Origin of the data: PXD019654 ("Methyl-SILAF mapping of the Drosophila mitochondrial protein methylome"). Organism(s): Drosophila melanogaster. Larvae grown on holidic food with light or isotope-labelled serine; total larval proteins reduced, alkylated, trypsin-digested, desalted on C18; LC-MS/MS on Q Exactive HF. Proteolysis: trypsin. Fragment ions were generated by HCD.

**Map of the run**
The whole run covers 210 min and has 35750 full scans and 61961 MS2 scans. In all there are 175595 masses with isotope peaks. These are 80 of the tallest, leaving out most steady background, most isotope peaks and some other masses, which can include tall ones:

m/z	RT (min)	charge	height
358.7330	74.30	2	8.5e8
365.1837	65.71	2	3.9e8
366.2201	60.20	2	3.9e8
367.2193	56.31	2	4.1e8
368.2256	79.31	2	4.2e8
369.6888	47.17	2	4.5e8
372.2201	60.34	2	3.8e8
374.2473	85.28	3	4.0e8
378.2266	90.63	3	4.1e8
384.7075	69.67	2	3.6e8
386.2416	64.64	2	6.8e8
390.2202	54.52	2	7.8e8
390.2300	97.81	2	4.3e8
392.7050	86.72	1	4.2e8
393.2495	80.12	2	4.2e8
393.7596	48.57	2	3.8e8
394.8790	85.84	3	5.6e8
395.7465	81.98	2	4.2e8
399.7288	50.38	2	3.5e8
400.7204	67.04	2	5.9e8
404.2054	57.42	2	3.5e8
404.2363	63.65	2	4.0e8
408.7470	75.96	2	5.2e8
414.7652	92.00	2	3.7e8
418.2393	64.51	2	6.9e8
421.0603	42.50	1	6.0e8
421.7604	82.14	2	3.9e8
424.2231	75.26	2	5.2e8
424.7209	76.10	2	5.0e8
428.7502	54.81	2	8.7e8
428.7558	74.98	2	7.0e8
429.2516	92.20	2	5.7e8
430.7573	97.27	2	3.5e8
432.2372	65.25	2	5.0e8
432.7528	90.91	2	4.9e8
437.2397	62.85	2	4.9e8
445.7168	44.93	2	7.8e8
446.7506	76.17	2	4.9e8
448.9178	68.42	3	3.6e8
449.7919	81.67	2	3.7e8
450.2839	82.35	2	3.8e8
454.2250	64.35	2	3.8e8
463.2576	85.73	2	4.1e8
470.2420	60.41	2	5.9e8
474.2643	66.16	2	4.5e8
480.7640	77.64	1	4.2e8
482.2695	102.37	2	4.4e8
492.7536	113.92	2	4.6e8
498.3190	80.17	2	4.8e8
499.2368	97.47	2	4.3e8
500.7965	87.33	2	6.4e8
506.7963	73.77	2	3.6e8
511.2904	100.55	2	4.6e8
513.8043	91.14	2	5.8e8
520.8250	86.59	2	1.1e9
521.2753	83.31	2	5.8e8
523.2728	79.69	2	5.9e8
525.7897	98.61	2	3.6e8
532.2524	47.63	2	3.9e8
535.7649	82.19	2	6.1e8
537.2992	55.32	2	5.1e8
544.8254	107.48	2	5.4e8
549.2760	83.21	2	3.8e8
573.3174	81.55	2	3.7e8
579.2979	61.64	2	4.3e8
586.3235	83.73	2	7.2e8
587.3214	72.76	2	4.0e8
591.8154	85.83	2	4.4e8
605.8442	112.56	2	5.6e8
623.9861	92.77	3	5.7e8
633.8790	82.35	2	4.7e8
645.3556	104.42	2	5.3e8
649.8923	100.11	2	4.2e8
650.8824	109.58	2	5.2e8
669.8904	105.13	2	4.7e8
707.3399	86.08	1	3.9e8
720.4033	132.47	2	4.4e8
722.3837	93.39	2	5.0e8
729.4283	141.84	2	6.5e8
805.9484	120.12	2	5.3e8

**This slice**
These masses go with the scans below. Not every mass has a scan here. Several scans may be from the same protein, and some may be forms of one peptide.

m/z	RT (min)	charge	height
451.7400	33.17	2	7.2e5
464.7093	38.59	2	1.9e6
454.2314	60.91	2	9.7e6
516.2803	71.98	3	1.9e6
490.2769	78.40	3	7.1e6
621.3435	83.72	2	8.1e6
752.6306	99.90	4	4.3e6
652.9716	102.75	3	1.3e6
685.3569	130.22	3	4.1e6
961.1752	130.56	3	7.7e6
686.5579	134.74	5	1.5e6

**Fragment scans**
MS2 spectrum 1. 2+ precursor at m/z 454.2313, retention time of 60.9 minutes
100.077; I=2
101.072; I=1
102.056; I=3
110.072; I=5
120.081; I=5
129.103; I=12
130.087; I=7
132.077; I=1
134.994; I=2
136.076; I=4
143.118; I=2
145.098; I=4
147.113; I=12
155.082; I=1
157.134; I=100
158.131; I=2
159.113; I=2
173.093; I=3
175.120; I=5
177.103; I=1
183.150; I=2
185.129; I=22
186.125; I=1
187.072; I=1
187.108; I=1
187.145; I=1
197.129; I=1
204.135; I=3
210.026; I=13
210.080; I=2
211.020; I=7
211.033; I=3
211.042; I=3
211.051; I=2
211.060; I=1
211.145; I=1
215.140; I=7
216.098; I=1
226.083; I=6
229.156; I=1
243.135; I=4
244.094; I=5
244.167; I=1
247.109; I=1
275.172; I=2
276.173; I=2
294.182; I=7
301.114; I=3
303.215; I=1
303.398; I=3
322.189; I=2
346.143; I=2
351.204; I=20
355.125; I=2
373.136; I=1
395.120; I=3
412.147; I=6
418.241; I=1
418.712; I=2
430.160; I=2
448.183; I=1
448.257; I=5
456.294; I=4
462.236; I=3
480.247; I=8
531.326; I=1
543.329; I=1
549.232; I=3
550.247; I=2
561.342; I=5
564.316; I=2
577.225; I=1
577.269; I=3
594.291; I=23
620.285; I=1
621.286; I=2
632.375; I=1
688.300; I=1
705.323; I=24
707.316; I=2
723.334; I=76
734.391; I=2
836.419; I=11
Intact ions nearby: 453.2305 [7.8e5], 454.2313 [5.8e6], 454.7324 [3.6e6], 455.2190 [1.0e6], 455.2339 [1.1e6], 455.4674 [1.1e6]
Putative peptide: ALENEGFK (high, 99%)
Peak annotations: imm. E 102.056, imm. F 120.081, y1-18 129.103, y1-17 130.087, y1 147.113, a2 157.134, b2 185.129, EG internal 187.072, LE-28 internal 215.140, EN-28 internal 216.098, EN-18 internal 226.083, LE internal 243.135, EN internal 244.094, y2-18 276.173, y2 294.182, NEG internal 301.114, y3 351.204, ENE-18 internal 355.125, ENE internal 373.136, y7^2+ 418.712, ENEG internal 430.160, NEGF internal 448.183, y4-18 462.236, y4 480.247, y5-17 577.269, y5 594.291, y6-18 705.323, y6 723.334, y7 836.419

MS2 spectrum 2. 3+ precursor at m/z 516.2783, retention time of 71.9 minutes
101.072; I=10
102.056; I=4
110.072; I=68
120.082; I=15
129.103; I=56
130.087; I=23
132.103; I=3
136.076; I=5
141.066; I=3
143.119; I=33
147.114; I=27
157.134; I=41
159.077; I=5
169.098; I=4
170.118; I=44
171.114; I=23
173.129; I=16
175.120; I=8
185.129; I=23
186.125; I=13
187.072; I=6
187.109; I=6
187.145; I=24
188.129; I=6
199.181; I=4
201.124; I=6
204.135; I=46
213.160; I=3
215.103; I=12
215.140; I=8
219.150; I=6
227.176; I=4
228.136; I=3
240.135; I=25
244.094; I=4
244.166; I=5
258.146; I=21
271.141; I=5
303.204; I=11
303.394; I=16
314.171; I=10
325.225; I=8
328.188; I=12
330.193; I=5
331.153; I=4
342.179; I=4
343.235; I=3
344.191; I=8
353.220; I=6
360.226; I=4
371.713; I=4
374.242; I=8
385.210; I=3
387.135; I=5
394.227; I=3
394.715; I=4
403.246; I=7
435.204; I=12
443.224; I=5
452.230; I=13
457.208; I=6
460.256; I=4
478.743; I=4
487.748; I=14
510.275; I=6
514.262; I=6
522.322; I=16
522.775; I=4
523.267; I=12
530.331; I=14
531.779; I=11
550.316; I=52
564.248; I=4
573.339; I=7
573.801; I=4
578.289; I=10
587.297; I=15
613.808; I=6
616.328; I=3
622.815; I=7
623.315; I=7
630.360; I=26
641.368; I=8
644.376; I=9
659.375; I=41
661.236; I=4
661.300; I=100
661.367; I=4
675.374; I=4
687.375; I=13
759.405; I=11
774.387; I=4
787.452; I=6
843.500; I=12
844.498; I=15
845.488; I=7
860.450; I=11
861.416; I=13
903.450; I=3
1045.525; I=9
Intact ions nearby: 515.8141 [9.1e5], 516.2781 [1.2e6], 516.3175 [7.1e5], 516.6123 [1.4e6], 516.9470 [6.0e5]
Putative peptide: RVFFHTDAAQAVGK (high, 99%)
Peak annotations: imm. Q 101.072, imm. H 110.072, imm. F 120.082, y1-18 129.103, y1-17 130.087, y1 147.114, y2-18 186.125, y2-17 187.109, y2 204.135, AVG internal 228.136, AAQ internal 271.141, y3 303.204, AAQA internal 342.179, b5^2+ 344.191, y4 374.242, b6^2+ 394.715, b3 403.246, b7-18^2+ 443.224, b7^2+ 452.230, b8-18^2+ 478.743, b8^2+ 487.748, parent-18^3+ 510.275, b9-18^2+ 514.262, a4 522.322, b9^2+ 523.267, b4 550.316, y6 573.339, b10-18^2+ 578.289, b10^2+ 587.297, b11-18^2+ 613.808, b11^2+ 622.815, b11^2+ M+1 623.315, y7 644.376, b5 687.375, y8 759.405, y9 860.450, b7 903.450, b9 1045.525
Another precursor seems to contribute: GLSIPEC(cam)QK (2+, m/z 516.27): b2 171.114, b3 258.146, y3 435.204, y4 564.248, y5 661.300, y6 774.387, y7 861.416

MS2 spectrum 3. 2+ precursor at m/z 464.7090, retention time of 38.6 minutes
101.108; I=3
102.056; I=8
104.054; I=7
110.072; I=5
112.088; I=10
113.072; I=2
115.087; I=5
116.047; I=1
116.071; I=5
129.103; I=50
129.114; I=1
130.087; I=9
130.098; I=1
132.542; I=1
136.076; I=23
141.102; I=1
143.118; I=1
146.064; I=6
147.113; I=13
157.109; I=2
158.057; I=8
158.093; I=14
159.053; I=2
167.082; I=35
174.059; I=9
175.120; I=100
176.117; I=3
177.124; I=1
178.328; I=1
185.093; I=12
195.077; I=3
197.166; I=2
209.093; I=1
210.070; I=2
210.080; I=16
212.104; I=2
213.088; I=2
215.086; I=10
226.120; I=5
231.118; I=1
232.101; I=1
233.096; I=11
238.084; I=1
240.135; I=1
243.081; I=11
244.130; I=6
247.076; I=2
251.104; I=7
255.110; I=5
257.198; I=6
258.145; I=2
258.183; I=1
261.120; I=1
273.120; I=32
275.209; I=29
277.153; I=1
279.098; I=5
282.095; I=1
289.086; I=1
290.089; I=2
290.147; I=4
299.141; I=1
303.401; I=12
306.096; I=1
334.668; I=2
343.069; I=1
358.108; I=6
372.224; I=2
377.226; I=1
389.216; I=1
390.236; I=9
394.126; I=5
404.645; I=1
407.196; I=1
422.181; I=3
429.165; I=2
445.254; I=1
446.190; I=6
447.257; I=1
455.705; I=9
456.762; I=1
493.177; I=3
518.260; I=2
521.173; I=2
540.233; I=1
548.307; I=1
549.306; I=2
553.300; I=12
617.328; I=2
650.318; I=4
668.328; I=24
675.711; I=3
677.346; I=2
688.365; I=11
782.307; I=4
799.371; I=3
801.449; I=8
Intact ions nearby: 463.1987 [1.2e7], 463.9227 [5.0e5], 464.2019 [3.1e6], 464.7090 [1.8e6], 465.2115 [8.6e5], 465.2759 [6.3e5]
Putative peptide: EMDYDKK (high, 99%)
Peak annotations: imm. K 101.108, a1 102.056, imm. M 104.054, y1-18 129.103, y1-17 130.087, imm. Y 136.076, y1 147.113, a2 233.096, b2-18 243.081, y2-18 257.198, y2-17 258.183, y2 275.209, y4^2+ 277.153, y5^2+ 334.668, b3-18 358.108, y3-18 372.224, y3 390.236, DYD internal 394.126, YDK internal 407.196, parent-18^2+ 455.705, b4-18 521.173, y4 553.300, y5-18 650.318, y5 668.328, b6 782.307, y6 799.371
Another precursor seems to contribute: KLAVENQK (2+, m/z 465.28): y3 389.216, y4 518.260, y5 617.328, y6 688.365, y7 801.449

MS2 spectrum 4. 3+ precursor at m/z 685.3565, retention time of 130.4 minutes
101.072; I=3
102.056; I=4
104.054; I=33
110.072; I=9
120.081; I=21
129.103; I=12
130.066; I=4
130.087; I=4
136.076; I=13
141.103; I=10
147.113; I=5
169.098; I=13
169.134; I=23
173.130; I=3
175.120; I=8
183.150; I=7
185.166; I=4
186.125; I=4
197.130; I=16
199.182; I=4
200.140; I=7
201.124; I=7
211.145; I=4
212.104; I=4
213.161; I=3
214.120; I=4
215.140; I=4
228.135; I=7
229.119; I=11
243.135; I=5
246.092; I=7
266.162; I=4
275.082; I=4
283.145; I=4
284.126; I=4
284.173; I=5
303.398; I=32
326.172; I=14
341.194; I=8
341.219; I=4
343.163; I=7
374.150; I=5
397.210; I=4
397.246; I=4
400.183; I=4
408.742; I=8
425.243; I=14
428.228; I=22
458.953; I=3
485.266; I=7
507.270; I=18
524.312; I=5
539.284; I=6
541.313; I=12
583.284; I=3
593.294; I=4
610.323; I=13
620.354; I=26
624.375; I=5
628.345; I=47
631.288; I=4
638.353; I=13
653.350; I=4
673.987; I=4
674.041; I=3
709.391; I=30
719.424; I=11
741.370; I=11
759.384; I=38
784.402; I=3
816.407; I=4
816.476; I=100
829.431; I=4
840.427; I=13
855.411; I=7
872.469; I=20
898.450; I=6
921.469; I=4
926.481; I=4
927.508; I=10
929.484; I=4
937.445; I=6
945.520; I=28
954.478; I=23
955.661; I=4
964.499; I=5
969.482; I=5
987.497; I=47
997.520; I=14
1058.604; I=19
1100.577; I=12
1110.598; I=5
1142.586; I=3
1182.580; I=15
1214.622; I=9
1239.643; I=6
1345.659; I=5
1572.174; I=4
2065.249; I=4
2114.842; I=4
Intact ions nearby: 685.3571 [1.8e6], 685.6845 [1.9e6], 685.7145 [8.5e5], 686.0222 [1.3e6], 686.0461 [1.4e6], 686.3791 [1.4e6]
Putative peptide: VPLDVNAMNIDLMSISGHK (high, 98%)
Peak annotations: imm. M 104.054, imm. H 110.072, y1-18 129.103, y1-17 130.087, y1 147.113, a2 169.134, SI-28 internal 173.130, PL-28 internal 183.150, VN-28 internal 186.125, b2 197.130, NI-28 internal 200.140, SI internal 201.124, PL internal 211.145, VN internal 214.120, NI internal 228.135, LD internal 229.119, MN internal 246.092, y2-18 266.162, y2 284.173, PLD internal 326.172, y3 341.194, NID internal 343.163, a4 397.246, DVNA internal 400.183, b4 425.243, y4 428.228, b5 524.312, PLDVN internal 539.284, y5 541.313, PLDVNA internal 610.323, y6 628.345, b6 638.353, b7 709.391, y7-18 741.370, y7 759.384, b8 840.427, y8 872.469, a9 926.481, b9-17 937.445, b9 954.478, y9-18 969.482, y9 987.497, y10 1100.577, b11 1182.580, y11 1214.622, y12 1345.659

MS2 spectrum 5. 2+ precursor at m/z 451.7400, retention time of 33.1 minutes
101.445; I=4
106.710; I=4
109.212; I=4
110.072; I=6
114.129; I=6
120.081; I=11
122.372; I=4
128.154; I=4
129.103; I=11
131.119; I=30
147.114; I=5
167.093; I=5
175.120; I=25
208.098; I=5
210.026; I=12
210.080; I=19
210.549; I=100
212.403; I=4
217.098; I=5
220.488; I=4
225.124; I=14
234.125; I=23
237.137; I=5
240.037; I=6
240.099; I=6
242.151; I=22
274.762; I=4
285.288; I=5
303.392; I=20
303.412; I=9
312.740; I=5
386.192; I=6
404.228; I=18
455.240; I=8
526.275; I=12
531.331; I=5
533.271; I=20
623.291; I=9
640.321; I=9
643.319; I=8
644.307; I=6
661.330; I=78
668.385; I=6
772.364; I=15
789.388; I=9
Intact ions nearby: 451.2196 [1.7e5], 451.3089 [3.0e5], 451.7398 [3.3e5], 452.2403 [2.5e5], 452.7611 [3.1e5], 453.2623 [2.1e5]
Putative peptide: LQQETQR (fairly high, 95%)
Peak annotations: y1 175.120, b2-17 225.124, b2 242.151, y6-18^2+ 386.192, y3 404.228, y4 533.271, y5-18 643.319, y5-17 644.307, y5 661.330, y6-17 772.364, y6 789.388

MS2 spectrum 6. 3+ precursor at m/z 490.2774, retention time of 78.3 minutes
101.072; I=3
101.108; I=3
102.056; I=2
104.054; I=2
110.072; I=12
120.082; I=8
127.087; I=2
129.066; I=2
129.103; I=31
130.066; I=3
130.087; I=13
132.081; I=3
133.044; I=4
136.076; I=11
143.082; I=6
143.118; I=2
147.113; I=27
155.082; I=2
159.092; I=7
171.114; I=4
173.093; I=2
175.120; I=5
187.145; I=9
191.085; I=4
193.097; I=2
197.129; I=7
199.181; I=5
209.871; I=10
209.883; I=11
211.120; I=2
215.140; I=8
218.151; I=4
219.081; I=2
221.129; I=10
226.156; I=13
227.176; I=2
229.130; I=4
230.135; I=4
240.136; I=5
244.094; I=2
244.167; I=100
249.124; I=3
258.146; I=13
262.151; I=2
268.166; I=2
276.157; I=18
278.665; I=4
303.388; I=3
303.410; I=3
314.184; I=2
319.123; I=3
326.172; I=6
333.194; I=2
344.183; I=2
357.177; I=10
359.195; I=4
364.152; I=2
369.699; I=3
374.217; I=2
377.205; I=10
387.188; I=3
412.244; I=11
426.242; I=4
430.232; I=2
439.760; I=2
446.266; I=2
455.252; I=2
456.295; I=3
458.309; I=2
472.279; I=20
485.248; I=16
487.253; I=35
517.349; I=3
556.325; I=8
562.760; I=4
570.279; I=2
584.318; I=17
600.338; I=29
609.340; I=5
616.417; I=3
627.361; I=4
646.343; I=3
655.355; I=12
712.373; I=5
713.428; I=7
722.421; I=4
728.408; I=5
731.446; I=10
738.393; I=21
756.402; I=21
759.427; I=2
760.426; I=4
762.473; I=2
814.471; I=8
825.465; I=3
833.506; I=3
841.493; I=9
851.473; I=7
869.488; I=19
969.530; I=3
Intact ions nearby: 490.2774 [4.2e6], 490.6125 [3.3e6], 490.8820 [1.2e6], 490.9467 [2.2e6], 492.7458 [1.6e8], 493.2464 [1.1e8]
Putative peptide: AREQVATLIGADPK (high, 99%)
Peak annotations: imm. Q 101.072, imm. K 101.108, imm. E 102.056, GA internal 129.066, y1-18 129.103, y1-17 130.087, VA-28 internal 143.118, y1 147.113, AT-18 internal 155.082, VA internal 171.114, AT internal 173.093, TL-28 internal 187.145, TL-18 internal 197.129, LI-28 internal 199.181, b2-17 211.120, TL internal 215.140, y2-18 226.156, LI internal 227.176, GAD internal 244.094, y2 244.167, EQV internal 357.177, y3 359.195, b7-18^2+ 369.699, b8-18^2+ 426.242, y4 430.232, b4 485.248, y5 487.253, a5 556.325, b5 584.318, y6 600.338, a6 627.361, b6 655.355, y7 713.428, a7 728.408, b7-18 738.393, b7 756.402, y8 814.471, a8 841.493, b8-18 851.473, b8 869.488

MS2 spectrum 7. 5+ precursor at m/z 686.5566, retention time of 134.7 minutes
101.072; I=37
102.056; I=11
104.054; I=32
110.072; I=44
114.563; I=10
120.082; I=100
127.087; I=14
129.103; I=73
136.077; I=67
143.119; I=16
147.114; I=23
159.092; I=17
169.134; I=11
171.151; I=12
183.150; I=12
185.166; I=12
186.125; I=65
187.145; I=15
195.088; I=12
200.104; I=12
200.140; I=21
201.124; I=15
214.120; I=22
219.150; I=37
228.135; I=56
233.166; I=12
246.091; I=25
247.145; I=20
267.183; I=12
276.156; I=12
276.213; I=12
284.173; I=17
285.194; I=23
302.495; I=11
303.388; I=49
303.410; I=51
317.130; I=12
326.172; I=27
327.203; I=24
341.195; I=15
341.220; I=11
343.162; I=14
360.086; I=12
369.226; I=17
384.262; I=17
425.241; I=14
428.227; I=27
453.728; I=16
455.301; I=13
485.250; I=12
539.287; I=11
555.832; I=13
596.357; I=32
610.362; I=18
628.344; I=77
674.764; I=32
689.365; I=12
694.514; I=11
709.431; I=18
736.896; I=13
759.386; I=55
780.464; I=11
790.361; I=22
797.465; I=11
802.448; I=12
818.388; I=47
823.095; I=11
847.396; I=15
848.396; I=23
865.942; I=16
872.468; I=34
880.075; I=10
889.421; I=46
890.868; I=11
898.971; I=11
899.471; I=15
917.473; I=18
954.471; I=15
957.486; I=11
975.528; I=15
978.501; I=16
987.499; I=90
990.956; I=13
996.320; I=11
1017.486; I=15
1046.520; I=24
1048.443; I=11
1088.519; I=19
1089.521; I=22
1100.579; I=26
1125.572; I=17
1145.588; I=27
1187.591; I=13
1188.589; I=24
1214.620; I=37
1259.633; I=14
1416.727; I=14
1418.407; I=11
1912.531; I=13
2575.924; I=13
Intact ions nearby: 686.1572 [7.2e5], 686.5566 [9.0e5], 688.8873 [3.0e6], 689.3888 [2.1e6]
Putative peptide: VFFHTDAAQAVGKVPLDVN(deam)AMNIDLMSISGHK at M+2 (low, 50%) / VFFHTDAAQAVGKVPLDVNAMNIDLMSISGHK at M+3 (low, 40%)
The extra dalton could be deamidation or an isotope peak.
Peak annotations (top candidate): imm. Q 101.072, imm. M 104.054, imm. H 110.072, imm. F 120.082, y1-18 129.103, y1 147.114, a2 219.150, AVG internal 228.135, b2 247.145, y2 284.173, VGK internal 285.194, AMN internal 317.130, PLD internal 326.172, y3 341.195, NID internal 343.162, VGKV internal 384.262, VPLD internal 425.241, y4 428.227, y9-18^2+ 485.250, y6 628.344, y7 759.386, b7 818.388, y8 872.468, b8 889.421, b17^2+ 898.971, b17^2+ M+1 899.471, y9 987.499, b9 1017.486, b10 1088.519, b10 M+1 1089.521, y10 1100.579, b11 1187.591, b11 M+1 1188.589, y11 1214.620

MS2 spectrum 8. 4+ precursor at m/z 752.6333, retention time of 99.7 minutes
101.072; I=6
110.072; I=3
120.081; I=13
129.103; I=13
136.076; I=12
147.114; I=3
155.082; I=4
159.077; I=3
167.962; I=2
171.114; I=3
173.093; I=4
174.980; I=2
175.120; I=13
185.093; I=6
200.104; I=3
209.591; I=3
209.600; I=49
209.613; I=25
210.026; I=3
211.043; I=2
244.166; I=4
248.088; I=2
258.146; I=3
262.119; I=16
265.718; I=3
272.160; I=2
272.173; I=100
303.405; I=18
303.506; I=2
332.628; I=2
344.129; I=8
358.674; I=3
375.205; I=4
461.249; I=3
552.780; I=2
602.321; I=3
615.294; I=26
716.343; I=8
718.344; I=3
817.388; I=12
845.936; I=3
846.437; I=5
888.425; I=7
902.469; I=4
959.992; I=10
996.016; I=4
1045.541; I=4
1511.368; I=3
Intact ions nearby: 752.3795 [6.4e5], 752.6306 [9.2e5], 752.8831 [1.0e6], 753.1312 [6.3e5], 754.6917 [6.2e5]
Putative peptide: FNIKNEQTEGRPLYLDAQATTPMDPR at M+2 (fairly high, 90%)
Peak annotations: imm. Q 101.072, imm. F 120.081, imm. Y 136.076, AT-18 internal 155.082, AT internal 173.093, y1 175.120, AQ internal 200.104, b2 262.119, y2 272.173, PMD internal 344.129, y6^2+ 358.674, b3 375.205, PLYLD internal 602.321, y5 615.294, y6 716.343, y7 817.388, b14^2+ 845.936, b14^2+ M+1 846.437, y8 888.425, b15^2+ 902.469, b16^2+ 959.992

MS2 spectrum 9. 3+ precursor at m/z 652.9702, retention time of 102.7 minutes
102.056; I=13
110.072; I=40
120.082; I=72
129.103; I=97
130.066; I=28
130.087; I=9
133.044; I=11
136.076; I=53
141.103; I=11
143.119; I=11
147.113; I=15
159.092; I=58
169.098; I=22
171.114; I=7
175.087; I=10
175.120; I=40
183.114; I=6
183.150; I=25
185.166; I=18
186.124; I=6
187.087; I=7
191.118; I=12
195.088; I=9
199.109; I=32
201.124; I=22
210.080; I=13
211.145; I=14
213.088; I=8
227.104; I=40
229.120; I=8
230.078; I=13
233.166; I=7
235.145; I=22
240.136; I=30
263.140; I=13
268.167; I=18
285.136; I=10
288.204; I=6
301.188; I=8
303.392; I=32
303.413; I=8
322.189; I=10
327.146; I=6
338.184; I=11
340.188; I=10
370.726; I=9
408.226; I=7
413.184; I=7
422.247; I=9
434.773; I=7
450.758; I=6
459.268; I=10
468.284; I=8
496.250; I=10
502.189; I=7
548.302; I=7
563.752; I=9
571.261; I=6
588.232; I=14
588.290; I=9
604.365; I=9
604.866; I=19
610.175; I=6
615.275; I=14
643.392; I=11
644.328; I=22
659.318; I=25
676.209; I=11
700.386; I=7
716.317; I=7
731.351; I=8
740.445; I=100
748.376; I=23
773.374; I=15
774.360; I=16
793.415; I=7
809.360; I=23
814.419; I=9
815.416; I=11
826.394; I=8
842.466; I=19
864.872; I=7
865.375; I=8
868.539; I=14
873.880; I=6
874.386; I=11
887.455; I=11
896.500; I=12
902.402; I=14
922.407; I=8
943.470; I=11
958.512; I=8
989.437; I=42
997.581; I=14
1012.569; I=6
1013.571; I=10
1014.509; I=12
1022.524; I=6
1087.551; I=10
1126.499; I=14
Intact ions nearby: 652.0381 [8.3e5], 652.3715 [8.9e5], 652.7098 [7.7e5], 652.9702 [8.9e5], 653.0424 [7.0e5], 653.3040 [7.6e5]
Putative peptide: IPEWSAFHSQDYGYTR (high, 99%)
Peak annotations: imm. E 102.056, imm. H 110.072, imm. F 120.082, imm. Y 136.076, imm. W 159.092, y1 175.120, a2 183.150, b2 211.145, b3 340.188, PEW internal 413.184, y4 496.250, y9^2+ 563.752, y15^3+ 615.275, y5 659.318, y12^2+ 716.317, y13^2+ 809.360, y14-18^2+ 864.872, y14-17^2+ 865.375, y14^2+ 873.880, y14^2+ M+1 874.386, y7 902.402, y15^2+ 922.407, y8 989.437, y9 1126.499

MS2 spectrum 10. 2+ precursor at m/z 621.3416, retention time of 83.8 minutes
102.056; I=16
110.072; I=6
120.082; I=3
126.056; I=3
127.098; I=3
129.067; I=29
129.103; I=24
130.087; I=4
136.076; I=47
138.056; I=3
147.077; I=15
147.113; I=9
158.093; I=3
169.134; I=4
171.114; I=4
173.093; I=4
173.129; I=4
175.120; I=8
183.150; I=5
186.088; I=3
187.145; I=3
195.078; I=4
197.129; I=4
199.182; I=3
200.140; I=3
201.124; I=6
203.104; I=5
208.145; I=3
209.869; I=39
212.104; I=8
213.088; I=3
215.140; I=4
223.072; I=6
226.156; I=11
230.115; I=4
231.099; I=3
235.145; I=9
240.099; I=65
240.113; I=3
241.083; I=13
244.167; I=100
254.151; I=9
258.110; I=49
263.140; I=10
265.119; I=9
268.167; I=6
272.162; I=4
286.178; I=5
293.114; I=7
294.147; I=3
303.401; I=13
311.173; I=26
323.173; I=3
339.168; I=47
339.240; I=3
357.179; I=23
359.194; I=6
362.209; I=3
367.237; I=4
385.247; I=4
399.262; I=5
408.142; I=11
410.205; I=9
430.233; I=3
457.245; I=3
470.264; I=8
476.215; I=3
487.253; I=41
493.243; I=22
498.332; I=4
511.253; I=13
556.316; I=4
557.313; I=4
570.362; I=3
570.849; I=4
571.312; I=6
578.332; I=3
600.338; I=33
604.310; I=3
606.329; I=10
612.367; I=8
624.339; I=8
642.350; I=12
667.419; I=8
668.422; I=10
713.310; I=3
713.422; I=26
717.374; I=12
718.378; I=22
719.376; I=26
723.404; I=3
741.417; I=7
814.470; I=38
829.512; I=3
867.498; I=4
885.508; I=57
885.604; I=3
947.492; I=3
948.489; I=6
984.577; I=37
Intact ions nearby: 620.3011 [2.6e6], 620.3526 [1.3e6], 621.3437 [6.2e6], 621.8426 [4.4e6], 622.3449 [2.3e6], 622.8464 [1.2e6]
Relative to scan 6, the neutral mass is about 227.14 Da lighter. The peaks in common include scan 6's y1, y2, y3, y4, y5, y6, y7 and y8. Moved by the same mass: that scan's b4 to 258.110 (b2 here), b5 to 357.179 (b3 here), b8 to 642.350 (b6 here).
Putative peptide: EQVATLIGADPK (high, 99%)
Peak annotations: a1 102.056, GA internal 129.067, y1-18 129.103, y1-17 130.087, y1 147.113, VA internal 171.114, AT internal 173.093, TL-28 internal 187.145, TL-18 internal 197.129, DP internal 213.088, TL internal 215.140, y2-18 226.156, a2 230.115, b2-18 240.099, b2-17 241.083, y2 244.167, VAT-18 internal 254.151, b2 258.110, ATL-18 internal 268.167, VAT internal 272.162, ATL internal 286.178, b3-18 339.168, b3 357.179, y3 359.194, VATL internal 385.247, ATLI internal 399.262, b4-18 410.205, y4 430.233, y5 487.253, b5-18 511.253, y6 600.338, b6-18 624.339, b6 642.350, y7 713.422, y8 814.470, y9-18 867.498, y9 885.508, y10 984.577

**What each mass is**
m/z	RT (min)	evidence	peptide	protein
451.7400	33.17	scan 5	LQQETQR	Purple acid phosphatase (X2JB52)
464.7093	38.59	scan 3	EMDYDKK	Nfs1
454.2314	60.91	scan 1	ALENEGFK	Nfs1
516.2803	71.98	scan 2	RVFFHTDAAQAVGK	Nfs1
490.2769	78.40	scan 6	AREQVATLIGADPK	Nfs1
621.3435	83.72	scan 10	EQVATLIGADPK	Nfs1
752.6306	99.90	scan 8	FNIKNEQTEGRPLYLDAQATTPMDPR at M+2	Nfs1
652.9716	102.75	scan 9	IPEWSAFHSQDYGYTR	Purple acid phosphatase (X2JB52)
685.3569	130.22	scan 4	VPLDVNAMNIDLMSISGHK	Nfs1
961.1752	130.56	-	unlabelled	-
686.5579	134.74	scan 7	VFFHTDAAQAVGKVPLDVN(deam)AMNIDLMSISGHK at M+2 (uncertain)	Nfs1

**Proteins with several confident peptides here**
- Scans 1, 2, 3, 4, 6, 7, 8 and 10: 8 peptides of Cysteine desulfurase, mitochondrial (Nfs1, Q9VKD3). These scans cover residues 52-77, 111-124, 170-177, 231-263 and 319-325 of its 462 residues.
- Scans 5 and 9: 2 peptides of Purple acid phosphatase (Dmel\CG1637, X2JB52). These scans cover residues 171-177 and 406-421 of its 459 residues.